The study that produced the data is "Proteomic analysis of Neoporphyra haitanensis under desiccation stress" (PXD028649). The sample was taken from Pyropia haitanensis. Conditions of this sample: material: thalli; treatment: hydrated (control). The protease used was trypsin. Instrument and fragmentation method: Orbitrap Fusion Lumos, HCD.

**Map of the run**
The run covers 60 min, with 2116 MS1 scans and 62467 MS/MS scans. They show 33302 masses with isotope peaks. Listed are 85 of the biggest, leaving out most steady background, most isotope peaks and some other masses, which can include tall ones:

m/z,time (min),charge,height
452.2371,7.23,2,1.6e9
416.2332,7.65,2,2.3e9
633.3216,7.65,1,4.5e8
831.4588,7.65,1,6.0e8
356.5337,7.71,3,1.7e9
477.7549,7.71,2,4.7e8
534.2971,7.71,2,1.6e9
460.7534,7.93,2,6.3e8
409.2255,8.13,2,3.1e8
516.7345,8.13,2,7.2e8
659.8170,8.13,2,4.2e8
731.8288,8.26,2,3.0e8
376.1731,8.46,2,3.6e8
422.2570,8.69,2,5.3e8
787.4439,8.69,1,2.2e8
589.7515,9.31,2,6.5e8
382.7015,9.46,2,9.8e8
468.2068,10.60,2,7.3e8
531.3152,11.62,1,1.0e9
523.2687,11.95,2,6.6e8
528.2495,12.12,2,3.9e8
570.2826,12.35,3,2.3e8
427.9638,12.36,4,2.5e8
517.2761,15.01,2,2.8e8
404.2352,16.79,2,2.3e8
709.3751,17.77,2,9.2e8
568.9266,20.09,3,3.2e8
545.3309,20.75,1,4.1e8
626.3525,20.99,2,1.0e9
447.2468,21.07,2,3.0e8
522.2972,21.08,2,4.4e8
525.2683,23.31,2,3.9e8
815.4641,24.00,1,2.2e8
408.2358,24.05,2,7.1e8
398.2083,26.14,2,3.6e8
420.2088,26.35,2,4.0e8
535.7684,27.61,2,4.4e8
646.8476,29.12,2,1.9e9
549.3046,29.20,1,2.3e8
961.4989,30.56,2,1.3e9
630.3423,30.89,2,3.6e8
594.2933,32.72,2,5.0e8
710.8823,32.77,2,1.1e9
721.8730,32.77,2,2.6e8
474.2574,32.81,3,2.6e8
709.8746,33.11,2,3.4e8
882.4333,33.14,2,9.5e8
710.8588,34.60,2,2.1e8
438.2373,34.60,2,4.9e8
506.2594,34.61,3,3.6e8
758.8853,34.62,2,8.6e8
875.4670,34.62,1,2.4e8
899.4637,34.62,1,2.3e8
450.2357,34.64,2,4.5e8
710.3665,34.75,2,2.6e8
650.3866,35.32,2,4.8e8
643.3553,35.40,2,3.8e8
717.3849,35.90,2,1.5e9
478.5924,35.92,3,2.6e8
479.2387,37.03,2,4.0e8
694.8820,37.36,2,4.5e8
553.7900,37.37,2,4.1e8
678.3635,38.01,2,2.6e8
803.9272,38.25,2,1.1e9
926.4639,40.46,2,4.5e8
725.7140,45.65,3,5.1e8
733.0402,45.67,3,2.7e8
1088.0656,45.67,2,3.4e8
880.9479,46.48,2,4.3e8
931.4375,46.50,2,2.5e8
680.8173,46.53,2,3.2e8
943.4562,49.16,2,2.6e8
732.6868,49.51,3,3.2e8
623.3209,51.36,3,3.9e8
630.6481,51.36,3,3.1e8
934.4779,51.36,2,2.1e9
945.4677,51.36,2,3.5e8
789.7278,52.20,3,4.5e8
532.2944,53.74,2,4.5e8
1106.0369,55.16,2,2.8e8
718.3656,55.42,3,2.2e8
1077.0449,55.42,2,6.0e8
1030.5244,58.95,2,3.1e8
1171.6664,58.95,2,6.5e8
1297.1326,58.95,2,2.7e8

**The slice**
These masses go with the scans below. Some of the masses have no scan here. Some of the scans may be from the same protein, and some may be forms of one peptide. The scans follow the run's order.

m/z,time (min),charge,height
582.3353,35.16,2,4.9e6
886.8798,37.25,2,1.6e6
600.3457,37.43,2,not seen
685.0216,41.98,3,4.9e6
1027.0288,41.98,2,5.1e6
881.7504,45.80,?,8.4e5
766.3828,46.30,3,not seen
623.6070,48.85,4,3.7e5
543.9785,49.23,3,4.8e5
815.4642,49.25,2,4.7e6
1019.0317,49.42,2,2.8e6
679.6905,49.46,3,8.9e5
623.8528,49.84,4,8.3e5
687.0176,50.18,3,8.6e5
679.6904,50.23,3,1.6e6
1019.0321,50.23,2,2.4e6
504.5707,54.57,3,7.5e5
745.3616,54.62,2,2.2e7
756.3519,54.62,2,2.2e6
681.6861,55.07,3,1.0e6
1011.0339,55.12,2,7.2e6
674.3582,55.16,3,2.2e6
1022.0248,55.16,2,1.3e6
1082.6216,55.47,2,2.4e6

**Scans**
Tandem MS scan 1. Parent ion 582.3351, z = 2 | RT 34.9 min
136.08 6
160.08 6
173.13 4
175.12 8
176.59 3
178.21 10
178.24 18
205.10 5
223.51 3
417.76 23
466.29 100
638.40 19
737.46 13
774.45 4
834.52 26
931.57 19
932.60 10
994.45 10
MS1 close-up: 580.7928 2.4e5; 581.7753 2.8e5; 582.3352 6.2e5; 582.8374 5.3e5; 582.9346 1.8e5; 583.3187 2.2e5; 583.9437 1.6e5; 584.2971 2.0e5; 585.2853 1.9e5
Sequence: MTPPVGPLPVR - 0.99
From: Carbonic anhydrase (A0A075WUA8, Pyropia haitanensis)
Marked peaks:
175.12: y1
205.10: a2
417.76: y8(2+)
466.29: y9(2+)
638.40: y6
737.46: y7
834.52: y8
931.57: y9

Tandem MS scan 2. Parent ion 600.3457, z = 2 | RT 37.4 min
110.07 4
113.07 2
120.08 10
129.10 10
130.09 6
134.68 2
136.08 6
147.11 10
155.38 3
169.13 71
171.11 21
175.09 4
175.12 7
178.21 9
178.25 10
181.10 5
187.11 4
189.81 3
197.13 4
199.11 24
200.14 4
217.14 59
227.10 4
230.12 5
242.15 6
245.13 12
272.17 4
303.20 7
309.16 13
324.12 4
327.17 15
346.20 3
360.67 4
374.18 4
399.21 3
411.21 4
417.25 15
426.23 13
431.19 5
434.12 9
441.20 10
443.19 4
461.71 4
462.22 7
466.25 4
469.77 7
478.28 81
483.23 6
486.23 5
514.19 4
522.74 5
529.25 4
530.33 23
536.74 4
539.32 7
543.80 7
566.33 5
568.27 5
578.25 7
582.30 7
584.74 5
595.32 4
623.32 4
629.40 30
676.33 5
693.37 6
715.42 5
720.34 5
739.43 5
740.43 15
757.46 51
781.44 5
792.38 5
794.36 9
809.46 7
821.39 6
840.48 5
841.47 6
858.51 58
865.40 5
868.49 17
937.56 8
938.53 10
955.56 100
Sequence: LMPTQVLNGVK - 0.99
From: Carbonic anhydrase (A0A075WUA8, Pyropia haitanensis)
Marked peaks:
129.10: y1-H2O
130.09: y1-NH3
147.11: y1
171.11: int. PT-CO
181.10: int. PT-H2O
199.11: int. PT
217.14: a2
245.13: b2
303.20: y3
309.16: int. PTQ-H2O
327.17: int. PTQ
417.25: y4
426.23: int. PTQV
469.77: y9-NH3(2+)
478.28: y9(2+)
530.33: y5
539.32: int. PTQVL
543.80: y10(2+)
629.40: y6
740.43: y7-NH3
757.46: y7
840.48: y8-H2O
841.47: y8-NH3
858.51: y8
937.56: y9-H2O
938.53: y9-NH3
955.56: y9

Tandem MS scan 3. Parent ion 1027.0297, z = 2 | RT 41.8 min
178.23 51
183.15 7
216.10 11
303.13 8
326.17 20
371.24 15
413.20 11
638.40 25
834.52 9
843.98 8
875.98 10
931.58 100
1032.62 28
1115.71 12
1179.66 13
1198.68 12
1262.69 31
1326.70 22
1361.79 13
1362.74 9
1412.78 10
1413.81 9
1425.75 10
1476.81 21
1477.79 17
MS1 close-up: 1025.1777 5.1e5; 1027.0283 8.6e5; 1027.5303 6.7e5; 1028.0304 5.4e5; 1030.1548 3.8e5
Relative to scan 1, this peptide measures about 889.39 Da heavier. Shared peaks include that scan's y6, y8 and y9.
Sequence: SQSPIDVM[+15.9949]M[+15.9949]TPPVGPLPVR - 0.99
From: Carbonic anhydrase (A0A075WUA8, Pyropia haitanensis)
Marked peaks:
216.10: b2
303.13: b3
326.17: int. PID
371.24: y3
638.40: y6
834.52: y8
875.98: y16(2+)
931.58: y9
1032.62: y10
1179.66: y11
1262.69: y12-CH4SO
1326.70: y12
1476.81: y14-CH4SO

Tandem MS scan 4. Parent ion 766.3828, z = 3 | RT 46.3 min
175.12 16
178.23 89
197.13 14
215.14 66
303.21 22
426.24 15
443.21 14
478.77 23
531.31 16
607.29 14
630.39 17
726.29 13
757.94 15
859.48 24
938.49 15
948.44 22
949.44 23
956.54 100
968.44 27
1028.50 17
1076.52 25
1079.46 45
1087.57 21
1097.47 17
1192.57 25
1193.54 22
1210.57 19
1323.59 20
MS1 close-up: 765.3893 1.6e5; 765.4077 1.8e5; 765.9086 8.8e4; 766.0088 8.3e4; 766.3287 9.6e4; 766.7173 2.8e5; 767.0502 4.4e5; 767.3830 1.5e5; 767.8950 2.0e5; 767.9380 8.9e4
Sequence: ELASQNDHAMLMPTQVLN[+0.9840]GVK - 0.90
From: Carbonic anhydrase (A0A075WUA8, Pyropia haitanensis)
Marked peaks:
215.14: a2
303.21: y3
426.24: int. PTQV
478.77: y9(2+)
531.31: y5
630.39: y6
859.48: y8
956.54: y9
1079.46: b10-H2O
1087.57: y10
1097.47: b10
1193.54: b11-NH3
1210.57: b11
1323.59: b12-H2O

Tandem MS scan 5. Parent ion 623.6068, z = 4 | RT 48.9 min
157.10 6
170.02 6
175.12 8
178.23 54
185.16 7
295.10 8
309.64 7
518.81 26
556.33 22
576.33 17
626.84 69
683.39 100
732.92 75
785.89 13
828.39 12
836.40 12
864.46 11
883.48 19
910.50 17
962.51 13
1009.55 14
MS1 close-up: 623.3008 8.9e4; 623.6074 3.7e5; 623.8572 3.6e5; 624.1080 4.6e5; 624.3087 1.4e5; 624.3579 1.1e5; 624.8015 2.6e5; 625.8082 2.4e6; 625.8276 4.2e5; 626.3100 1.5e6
Sequence: VGVSLLSAGGSVVLTDRPVQPLNGR - 0.90
From: Carbonic anhydrase (A0A075WUA8, Pyropia haitanensis)
Marked peaks:
157.10: b2
175.12: y1
518.81: y9(2+)
556.33: y5
626.84: y11(2+)
683.39: y12(2+)
732.92: y13(2+)
910.50: b11-H2O

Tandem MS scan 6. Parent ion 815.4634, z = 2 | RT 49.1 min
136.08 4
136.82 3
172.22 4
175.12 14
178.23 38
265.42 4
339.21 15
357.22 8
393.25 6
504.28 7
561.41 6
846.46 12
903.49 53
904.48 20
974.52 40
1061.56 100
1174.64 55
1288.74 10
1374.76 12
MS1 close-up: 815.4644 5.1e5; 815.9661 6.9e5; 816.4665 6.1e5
Sequence: VGVSLLSAGGSVVLTDR - 0.99
From: Carbonic anhydrase (A0A075WUA8, Pyropia haitanensis)
Marked peaks:
175.12: y1
504.28: y4
846.46: y8
903.49: y9
974.52: y10
1061.56: y11
1174.64: y12
1374.76: y14

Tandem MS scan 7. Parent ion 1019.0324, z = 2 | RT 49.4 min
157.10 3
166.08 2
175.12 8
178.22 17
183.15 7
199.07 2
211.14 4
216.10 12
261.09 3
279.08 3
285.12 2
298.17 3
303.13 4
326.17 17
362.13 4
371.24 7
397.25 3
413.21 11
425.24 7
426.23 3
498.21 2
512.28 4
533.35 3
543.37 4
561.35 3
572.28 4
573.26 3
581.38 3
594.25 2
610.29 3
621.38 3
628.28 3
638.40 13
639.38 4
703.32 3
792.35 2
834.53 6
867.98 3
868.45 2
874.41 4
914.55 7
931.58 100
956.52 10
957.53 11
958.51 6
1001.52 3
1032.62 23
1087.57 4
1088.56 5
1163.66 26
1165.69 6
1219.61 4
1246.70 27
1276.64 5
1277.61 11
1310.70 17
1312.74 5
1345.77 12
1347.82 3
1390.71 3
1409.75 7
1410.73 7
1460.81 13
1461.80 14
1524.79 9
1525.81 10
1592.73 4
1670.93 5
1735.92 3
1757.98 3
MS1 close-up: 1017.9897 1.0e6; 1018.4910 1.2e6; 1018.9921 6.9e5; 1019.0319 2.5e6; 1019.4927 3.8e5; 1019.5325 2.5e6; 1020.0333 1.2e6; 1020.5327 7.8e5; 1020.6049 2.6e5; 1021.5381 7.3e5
Against scan 3, this peptide measures about 15.99 Da lighter. Recurring here: scan 3's b2, b3, y3, y6, y8, y9 and y10. Shifted by that mass, divided by the ion's charge: that scan's y11 to 1163.66, y12 to 1310.70, y16(2+) to 867.98.
Sequence: SQSPIDVM[+15.9949]MTPPVGPLPVR - 0.99
From: Carbonic anhydrase (A0A075WUA8, Pyropia haitanensis)
Marked peaks:
157.10: int. VG
175.12: y1
183.15: int. PI-CO
199.07: b2-NH3
211.14: int. PI
216.10: b2
279.08: int. M[+15.9949]M
285.12: b3-H2O
303.13: b3
326.17: int. PID
371.24: y3
413.21: int. SPID
425.24: int. PIDV
581.38: y5
610.29: b6-H2O
621.38: y6-NH3
628.28: b6
638.40: y6
834.53: y8
867.98: y16(2+)
874.41: b8
914.55: y9-NH3
931.58: y9
1032.62: y10
1163.66: y11
1246.70: y12-CH4SO
1310.70: y12
1345.77: y13-CH4SO
1409.75: y13
1460.81: y14-CH4SO
1461.80: y14-CH4SO isotope
1524.79: y14
1525.81: y14 isotope
1670.93: y16-CH4SO

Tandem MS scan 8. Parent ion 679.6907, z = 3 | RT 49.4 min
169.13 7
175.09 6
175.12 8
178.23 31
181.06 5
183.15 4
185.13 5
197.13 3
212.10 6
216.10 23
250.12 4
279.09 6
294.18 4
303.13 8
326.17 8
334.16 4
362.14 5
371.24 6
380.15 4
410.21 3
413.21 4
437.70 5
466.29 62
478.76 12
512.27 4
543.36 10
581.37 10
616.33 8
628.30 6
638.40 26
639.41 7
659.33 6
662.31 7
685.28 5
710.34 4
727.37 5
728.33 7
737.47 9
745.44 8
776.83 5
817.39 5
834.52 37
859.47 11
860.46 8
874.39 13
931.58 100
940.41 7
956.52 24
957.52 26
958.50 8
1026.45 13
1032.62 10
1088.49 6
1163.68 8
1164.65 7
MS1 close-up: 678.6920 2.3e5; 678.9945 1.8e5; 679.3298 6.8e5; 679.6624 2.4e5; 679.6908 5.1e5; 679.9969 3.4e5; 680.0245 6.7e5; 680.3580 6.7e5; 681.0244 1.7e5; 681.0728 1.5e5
The same neutral mass as scan 7, in a different charge state and at about the same time. The peaks in common include that scan's y1, y3, y5, y6, y8, y9, y10 and y11.
Sequence: SQSPIDVM[+15.9949]MTPPVGPLPVR - 0.95
From: Carbonic anhydrase (A0A075WUA8, Pyropia haitanensis)
Marked peaks:
169.13: int. PV-CO
175.12: y1
197.13: int. PV
216.10: b2
279.09: int. M[+15.9949]M
294.18: int. PPV
303.13: b3
326.17: int. PID
362.14: int. DVM[+15.9949]
371.24: y3
466.29: y9(2+)
581.37: y5
628.30: b6
638.40: y6
710.34: b7-NH3
727.37: b7
737.47: y7
834.52: y8
874.39: b8
931.58: y9
1032.62: y10
1088.49: b10-H2O
1163.68: y11

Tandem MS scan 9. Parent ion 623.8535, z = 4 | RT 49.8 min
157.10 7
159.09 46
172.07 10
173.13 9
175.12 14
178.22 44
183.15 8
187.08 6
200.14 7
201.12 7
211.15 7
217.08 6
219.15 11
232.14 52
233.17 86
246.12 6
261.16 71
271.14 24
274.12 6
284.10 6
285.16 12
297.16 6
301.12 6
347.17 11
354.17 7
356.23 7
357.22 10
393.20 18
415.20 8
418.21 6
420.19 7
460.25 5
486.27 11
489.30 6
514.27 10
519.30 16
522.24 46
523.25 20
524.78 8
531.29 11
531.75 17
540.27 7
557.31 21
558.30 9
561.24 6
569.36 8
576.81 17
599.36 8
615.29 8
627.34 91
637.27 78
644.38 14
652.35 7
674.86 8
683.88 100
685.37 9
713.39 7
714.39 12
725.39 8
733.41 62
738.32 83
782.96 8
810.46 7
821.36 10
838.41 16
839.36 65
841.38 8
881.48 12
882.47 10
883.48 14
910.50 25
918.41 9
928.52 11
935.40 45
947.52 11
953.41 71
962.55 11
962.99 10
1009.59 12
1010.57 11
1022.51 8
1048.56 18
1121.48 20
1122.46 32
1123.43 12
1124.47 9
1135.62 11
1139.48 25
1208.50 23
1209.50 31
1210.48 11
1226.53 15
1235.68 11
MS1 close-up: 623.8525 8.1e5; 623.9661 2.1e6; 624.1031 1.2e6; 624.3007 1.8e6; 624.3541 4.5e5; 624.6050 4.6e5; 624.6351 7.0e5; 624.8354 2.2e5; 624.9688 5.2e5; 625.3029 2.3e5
Relative to scan 5, the neutral mass is about 0.99 Da heavier. The peaks in common include scan 5's b2 and y1. Shifted by that mass, divided by the ion's charge: scan 5's y5 to 557.31, y9(2+) to 519.30, y11(2+) to 627.34, y12(2+) to 683.88, y13(2+) to 733.41.
Sequence: VGVSLLSAGGSVVLTDRPVQPLN[+0.9840]GR - 0.99
From: Carbonic anhydrase (A0A075WUA8, Pyropia haitanensis)
Marked peaks:
157.10: b2
175.12: y1
232.14: y2
347.17: y3
460.25: y4
486.27: int. LTDR
519.30: y9(2+)
540.27: y5-NH3
557.31: y5
569.36: b6
576.81: y10(2+)
627.34: y11(2+)
674.86: y12-H2O(2+)
683.88: y12(2+)
685.37: y6
733.41: y13(2+)
782.96: y14(2+)
881.48: y8
883.48: y17(2+)
910.50: b11-H2O
928.52: b11
1009.59: b12-H2O
1010.57: y20-NH3(2+)
1235.68: y11-H2O

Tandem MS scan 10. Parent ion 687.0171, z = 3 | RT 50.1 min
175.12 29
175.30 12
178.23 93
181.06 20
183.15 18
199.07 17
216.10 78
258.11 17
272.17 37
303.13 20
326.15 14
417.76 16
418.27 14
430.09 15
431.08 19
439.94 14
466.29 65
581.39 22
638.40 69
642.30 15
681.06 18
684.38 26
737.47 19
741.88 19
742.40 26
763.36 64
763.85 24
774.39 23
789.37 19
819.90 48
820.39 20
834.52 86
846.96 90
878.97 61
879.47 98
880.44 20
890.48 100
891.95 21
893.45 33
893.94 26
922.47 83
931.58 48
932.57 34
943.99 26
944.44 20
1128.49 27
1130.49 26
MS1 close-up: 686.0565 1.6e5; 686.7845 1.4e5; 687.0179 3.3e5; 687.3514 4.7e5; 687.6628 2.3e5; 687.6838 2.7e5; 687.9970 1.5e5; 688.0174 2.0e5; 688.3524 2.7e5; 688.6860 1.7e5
Sequence: SQSPIDVM[+15.9949]MTPPVGPLPVR + a sodium ion in place of a proton (+21.982 Da) (site open) - 0.25 / SQSPIDVMM[+15.9949]TPPVGPLPVR, carrying a sodium ion in place of a proton (+21.982 Da) at an undetermined site - 0.15
The fragments leave the site open.
From: Carbonic anhydrase (A0A075WUA8, Pyropia haitanensis), if the peptide is right
Marked peaks for the first candidate:
175.12: y1
199.07: b2-NH3
216.10: b2
303.13: b3
466.29: y9(2+)
581.39: y5
638.40: y6
737.47: y7
834.52: y8
878.97: y16(2+)
879.47: y16(2+) isotope
890.48: y17-CH4SO(2+)
922.47: y17(2+)
931.58: y9
1128.49: b10

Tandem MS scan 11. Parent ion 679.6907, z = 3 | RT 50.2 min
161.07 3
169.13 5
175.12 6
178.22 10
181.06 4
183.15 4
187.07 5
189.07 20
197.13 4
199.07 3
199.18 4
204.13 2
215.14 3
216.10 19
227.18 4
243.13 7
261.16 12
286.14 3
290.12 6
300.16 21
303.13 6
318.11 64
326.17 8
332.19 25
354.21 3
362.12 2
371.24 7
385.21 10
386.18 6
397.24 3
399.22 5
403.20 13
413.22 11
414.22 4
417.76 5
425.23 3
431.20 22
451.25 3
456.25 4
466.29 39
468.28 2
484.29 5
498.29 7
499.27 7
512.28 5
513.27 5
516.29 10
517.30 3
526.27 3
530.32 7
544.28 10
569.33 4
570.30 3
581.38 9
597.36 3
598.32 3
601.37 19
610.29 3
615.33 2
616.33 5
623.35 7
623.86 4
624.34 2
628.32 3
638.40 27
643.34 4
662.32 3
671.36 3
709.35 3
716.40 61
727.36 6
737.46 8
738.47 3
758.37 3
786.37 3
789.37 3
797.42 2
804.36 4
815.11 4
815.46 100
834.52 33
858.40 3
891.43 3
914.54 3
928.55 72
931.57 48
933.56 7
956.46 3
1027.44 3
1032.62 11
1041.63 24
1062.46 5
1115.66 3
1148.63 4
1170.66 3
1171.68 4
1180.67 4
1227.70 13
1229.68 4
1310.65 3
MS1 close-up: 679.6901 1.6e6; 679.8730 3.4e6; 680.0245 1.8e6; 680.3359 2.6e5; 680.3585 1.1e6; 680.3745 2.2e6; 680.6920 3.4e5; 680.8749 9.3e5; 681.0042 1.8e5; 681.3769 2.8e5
Same precursor as scan 8. A modification may sit on another residue here, which would move the fragments between the two sites. The peaks in common include that scan's y3, y5, y6, y7, y8, y9, y9(2+) and y10.
Sequence: SQSPIDVMM[+15.9949]TPPVGPLPVR - 0.90 / SQSPIDVM[+15.9949]MTPPVGPLPVR - 0.05
The fragments leave the site open.
From: Carbonic anhydrase (A0A075WUA8, Pyropia haitanensis)
Marked peaks for the first candidate:
175.12: y1
199.07: b2-NH3
216.10: b2
303.13: b3
326.17: int. PID
354.21: y3-NH3
371.24: y3
417.76: y8(2+)
466.29: y9(2+)
513.27: b5
581.38: y5
610.29: b6-H2O
638.40: y6
709.35: b7-H2O
727.36: b7
737.46: y7
834.52: y8
858.40: b8
914.54: y9-NH3
931.57: y9
1032.62: y10
1115.66: y11-CH4SO

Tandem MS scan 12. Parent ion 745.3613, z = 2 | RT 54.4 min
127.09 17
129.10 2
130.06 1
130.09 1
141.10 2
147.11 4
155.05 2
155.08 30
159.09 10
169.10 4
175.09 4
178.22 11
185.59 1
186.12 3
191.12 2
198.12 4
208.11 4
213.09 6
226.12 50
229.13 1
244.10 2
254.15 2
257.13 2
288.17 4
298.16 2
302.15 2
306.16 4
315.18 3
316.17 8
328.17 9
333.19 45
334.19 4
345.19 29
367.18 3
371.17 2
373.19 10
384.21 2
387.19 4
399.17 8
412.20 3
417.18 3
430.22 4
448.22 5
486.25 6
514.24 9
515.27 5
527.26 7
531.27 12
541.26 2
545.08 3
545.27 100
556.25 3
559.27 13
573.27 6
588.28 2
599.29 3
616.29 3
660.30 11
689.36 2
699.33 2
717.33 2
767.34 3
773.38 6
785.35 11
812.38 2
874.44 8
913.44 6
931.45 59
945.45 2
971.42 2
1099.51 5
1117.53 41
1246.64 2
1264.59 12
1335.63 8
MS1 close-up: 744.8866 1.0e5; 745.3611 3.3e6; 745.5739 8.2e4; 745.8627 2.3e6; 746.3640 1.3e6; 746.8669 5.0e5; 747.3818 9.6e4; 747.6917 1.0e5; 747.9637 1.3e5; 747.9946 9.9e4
Sequence: GPAFWGTLDPDWK - 0.99
From: Carbonic anhydrase (A0A075WUA8, Pyropia haitanensis)
Marked peaks:
127.09: a2
129.10: y1-H2O
130.09: y1-NH3
141.10: int. PA-CO
147.11: y1
155.08: b2
159.09: immonium W
169.10: int. PA
198.12: a3
208.11: b3-H2O
213.09: int. DP
226.12: b3
315.18: y2-H2O
316.17: y2-NH3
333.19: y2
345.19: a4
373.19: b4
387.19: y6(2+)
399.17: int. PDW
448.22: y3
527.26: y4-H2O
531.27: a5
541.26: b5-H2O
545.27: y4
559.27: b5
616.29: b6
660.30: y5
699.33: b7-H2O
717.33: b7
773.38: y6
874.44: y7
913.44: y8-H2O
931.45: y8
945.45: b9
1099.51: y9-H2O
1117.53: y9
1264.59: y10
1335.63: y11

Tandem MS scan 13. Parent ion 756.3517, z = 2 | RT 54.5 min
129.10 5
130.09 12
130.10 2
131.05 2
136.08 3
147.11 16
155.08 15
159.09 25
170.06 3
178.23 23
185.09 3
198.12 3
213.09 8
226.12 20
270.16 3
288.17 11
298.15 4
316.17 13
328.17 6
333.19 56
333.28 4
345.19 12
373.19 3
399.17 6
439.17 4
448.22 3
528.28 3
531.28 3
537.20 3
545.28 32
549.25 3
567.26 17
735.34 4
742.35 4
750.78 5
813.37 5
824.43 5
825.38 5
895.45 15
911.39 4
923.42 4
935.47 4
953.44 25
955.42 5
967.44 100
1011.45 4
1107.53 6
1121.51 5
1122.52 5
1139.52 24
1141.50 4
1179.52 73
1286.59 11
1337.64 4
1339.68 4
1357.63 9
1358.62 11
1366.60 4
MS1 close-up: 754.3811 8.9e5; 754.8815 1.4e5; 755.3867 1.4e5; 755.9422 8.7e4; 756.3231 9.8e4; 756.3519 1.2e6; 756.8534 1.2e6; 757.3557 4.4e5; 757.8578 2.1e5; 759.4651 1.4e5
Compared with scan 12, this peptide measures about 21.98 Da heavier. Recurring here: that scan's b2, b3, b4, y1, y2, y3 and y4. Shifted by that mass: that scan's b9 to 967.44, y8 to 953.44, y9 to 1139.52, y10 to 1286.59, y11 to 1357.63.
Sequence: GPAFWGTLDPDWK plus a sodium ion in place of a proton (+21.982 Da), site not determined - 0.90
From: Carbonic anhydrase (A0A075WUA8, Pyropia haitanensis)
Marked peaks:
129.10: y1-H2O
130.09: y1-NH3
147.11: y1
155.08: b2
159.09: immonium W
185.09: int. PD-CO
198.12: a3
213.09: int. PD
226.12: b3
316.17: y2-NH3
333.19: y2
345.19: a4
373.19: b4
399.17: int. PDW
448.22: y3
545.28: y4
953.44: y8
967.44: b9
1121.51: y9-H2O
1122.52: y9-H2O isotope
1139.52: y9
1179.52: b11
1286.59: y10
1357.63: y11
1358.62: y11 isotope

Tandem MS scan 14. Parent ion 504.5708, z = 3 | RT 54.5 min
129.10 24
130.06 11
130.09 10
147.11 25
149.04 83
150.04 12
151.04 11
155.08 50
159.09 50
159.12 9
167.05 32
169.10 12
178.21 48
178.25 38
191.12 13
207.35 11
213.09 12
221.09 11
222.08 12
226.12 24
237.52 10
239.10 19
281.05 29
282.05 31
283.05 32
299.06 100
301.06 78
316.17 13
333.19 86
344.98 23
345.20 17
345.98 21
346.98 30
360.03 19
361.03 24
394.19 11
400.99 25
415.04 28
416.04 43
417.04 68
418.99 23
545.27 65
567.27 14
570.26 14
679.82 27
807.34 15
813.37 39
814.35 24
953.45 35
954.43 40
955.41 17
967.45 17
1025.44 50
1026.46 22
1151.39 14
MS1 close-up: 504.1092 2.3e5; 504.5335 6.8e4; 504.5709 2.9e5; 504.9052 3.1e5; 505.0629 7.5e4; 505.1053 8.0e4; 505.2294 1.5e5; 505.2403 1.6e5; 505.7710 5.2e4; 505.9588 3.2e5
Same neutral mass as scan 13, at another charge and at about the same time. Shared peaks include that scan's b2, b3, b9, y1, y2, y4 and y8.
Sequence: GPAFWGTLDPDWK and a sodium ion in place of a proton (+21.982 Da), position not fixed by the fragments - 0.90
From: Carbonic anhydrase (A0A075WUA8, Pyropia haitanensis)
Marked peaks:
129.10: y1-H2O
130.09: y1-NH3
147.11: y1
155.08: b2
159.09: immonium W
226.12: b3
316.17: y2-NH3
333.19: y2
545.27: y4
570.26: y9(2+)
953.45: y8
967.45: b9

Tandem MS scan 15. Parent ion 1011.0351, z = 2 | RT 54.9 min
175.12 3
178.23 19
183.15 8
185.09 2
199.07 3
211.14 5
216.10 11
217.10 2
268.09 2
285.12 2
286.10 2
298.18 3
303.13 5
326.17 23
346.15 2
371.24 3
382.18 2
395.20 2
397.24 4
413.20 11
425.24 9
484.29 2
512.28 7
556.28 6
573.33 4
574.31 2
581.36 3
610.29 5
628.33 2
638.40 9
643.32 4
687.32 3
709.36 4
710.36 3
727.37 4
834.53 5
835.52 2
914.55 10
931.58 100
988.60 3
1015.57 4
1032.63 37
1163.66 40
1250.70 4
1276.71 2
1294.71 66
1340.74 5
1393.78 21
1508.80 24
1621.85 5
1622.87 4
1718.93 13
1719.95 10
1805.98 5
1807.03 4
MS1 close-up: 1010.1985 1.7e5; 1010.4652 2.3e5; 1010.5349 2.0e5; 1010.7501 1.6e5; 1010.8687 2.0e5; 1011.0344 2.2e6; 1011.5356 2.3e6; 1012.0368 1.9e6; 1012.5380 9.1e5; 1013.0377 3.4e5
Against scan 7, this peptide measures about 15.99 Da lighter. The peaks in common include scan 7's b3, y1, y3, y6, y8, y9, y10 and y11. Moved by the same mass: that scan's y12 to 1294.71, y13 to 1393.78, y14 to 1508.80.
Sequence: SQSPIDVMMTPPVGPLPVR - 0.99
From: Carbonic anhydrase (A0A075WUA8, Pyropia haitanensis)
Marked peaks:
175.12: y1
183.15: int. PI-CO
199.07: b2-NH3
211.14: int. PI
216.10: b2
217.10: b2 isotope
285.12: b3-H2O
286.10: b3-NH3
298.18: int. SPI
303.13: b3
326.17: int. PID
346.15: int. DVM
371.24: y3
382.18: b4-H2O
413.20: int. SPID
425.24: int. PIDV
556.28: int. PIDVM
573.33: y11-H2O(2+)
610.29: b6-H2O
638.40: y6
687.32: int. PIDVMM
709.36: b7-H2O
727.37: b7
834.53: y8
914.55: y9-NH3
931.58: y9
1032.63: y10
1163.66: y11
1276.71: y12-H2O
1294.71: y12
1393.78: y13
1508.80: y14
1621.85: y15
1718.93: y16
1805.98: y17

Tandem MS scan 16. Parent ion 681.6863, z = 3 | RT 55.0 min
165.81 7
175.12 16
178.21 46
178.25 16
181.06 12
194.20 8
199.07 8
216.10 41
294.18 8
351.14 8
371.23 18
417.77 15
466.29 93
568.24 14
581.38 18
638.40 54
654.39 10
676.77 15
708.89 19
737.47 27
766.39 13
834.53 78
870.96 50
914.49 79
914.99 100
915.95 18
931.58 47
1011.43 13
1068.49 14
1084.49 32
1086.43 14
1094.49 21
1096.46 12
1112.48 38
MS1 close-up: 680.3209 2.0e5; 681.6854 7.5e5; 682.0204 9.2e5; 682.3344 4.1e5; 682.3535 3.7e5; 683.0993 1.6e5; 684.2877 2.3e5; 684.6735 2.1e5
Against scan 15, the neutral mass is about 21.98 Da heavier. Shared peaks include that scan's b2, y1, y3, y6, y8 and y9.
Sequence: SQSPIDVMMTPPVGPLPVR, carrying a sodium ion in place of a proton (+21.982 Da) at an undetermined site - 0.90
From: Carbonic anhydrase (A0A075WUA8, Pyropia haitanensis)
Marked peaks:
175.12: y1
199.07: b2-NH3
216.10: b2
294.18: int. PPV
371.23: y3
417.77: y8(2+)
466.29: y9(2+)
581.38: y5
638.40: y6
737.47: y7
834.53: y8
870.96: y16(2+)
914.49: y17(2+)
914.99: y17(2+) isotope
931.58: y9
1011.43: b9
1084.49: a10
1112.48: b10

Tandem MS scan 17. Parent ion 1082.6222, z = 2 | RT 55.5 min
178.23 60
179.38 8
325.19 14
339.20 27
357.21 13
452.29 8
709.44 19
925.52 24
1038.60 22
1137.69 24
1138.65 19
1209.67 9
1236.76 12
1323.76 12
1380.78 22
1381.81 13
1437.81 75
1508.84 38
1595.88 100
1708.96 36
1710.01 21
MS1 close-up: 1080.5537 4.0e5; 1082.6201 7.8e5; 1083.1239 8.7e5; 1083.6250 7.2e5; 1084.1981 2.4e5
Relative to scan 6, this peptide measures about 534.32 Da heavier. Shifted by that mass: that scan's y1 to 709.44 (y6 here), y4 to 1038.60 (y9 here), y8 to 1380.78 (y13 here), y9 to 1437.81 (y14 here), y10 to 1508.84 (y15 here).
Sequence: VGVSLLSAGGSVVLTDRPVQPL - 0.99
From: Carbonic anhydrase (A0A075WUA8, Pyropia haitanensis)
Marked peaks:
325.19: b4-H2O
339.20: y3-H2O
357.21: y3
709.44: y6
925.52: y8
1038.60: y9
1236.76: y11
1323.76: y12
1380.78: y13
1437.81: y14
1508.84: y15
1595.88: y16
1708.96: b18

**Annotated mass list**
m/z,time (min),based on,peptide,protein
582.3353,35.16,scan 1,MTPPVGPLPVR,Carbonic anhydrase (A0A075WUA8)
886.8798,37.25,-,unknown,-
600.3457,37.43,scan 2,LMPTQVLNGVK,Carbonic anhydrase (A0A075WUA8)
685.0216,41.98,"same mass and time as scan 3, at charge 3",SQSPIDVM[+15.9949]M[+15.9949]TPPVGPLPVR,Carbonic anhydrase (A0A075WUA8)
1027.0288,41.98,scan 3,SQSPIDVM[+15.9949]M[+15.9949]TPPVGPLPVR,Carbonic anhydrase (A0A075WUA8)
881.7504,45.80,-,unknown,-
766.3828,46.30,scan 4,ELASQNDHAMLMPTQVLN[+0.9840]GVK,Carbonic anhydrase (A0A075WUA8)
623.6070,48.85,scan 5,VGVSLLSAGGSVVLTDRPVQPLNGR,Carbonic anhydrase (A0A075WUA8)
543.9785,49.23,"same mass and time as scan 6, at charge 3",VGVSLLSAGGSVVLTDR,Carbonic anhydrase (A0A075WUA8)
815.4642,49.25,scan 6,VGVSLLSAGGSVVLTDR,Carbonic anhydrase (A0A075WUA8)
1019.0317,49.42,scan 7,SQSPIDVM[+15.9949]MTPPVGPLPVR,Carbonic anhydrase (A0A075WUA8)
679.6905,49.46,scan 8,SQSPIDVM[+15.9949]MTPPVGPLPVR,Carbonic anhydrase (A0A075WUA8)
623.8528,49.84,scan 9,VGVSLLSAGGSVVLTDRPVQPLN[+0.9840]GR,Carbonic anhydrase (A0A075WUA8)
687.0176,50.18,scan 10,"SQSPIDVM[+15.9949]MTPPVGPLPVR plus a sodium ion in place of a proton (+21.982 Da), site not determined (only a guess)","Carbonic anhydrase (A0A075WUA8), if the peptide is right"
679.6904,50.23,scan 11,SQSPIDVMM[+15.9949]TPPVGPLPVR (site uncertain),Carbonic anhydrase (A0A075WUA8)
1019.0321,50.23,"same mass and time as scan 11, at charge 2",SQSPIDVMM[+15.9949]TPPVGPLPVR (site uncertain),Carbonic anhydrase (A0A075WUA8)
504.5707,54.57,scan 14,GPAFWGTLDPDWK with a sodium ion in place of a proton (+21.982 Da) (unlocalised),Carbonic anhydrase (A0A075WUA8)
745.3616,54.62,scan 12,GPAFWGTLDPDWK,Carbonic anhydrase (A0A075WUA8)
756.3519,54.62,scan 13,"GPAFWGTLDPDWK, carrying a sodium ion in place of a proton (+21.982 Da) at an undetermined site",Carbonic anhydrase (A0A075WUA8)
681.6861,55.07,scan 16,"SQSPIDVMMTPPVGPLPVR and a sodium ion in place of a proton (+21.982 Da), position not fixed by the fragments",Carbonic anhydrase (A0A075WUA8)
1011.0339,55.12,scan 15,SQSPIDVMMTPPVGPLPVR,Carbonic anhydrase (A0A075WUA8)
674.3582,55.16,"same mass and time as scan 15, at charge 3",SQSPIDVMMTPPVGPLPVR,Carbonic anhydrase (A0A075WUA8)
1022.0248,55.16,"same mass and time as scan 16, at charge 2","SQSPIDVMMTPPVGPLPVR and a sodium ion in place of a proton (+21.982 Da), position not fixed by the fragments",Carbonic anhydrase (A0A075WUA8)
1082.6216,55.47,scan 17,VGVSLLSAGGSVVLTDRPVQPL,Carbonic anhydrase (A0A075WUA8)

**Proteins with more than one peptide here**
- Scans 1, 2, 3, 4, 5, 6, 7, 8, 9, 11, 12, 13, 14, 15, 16 and 17: 8 peptides of Carbonic anhydrase (A0A075WUA8, Pyropia haitanensis). These scans cover residues 49-61, 68-107 and 252-276 of its 287 residues. Scan 10 may belong here too.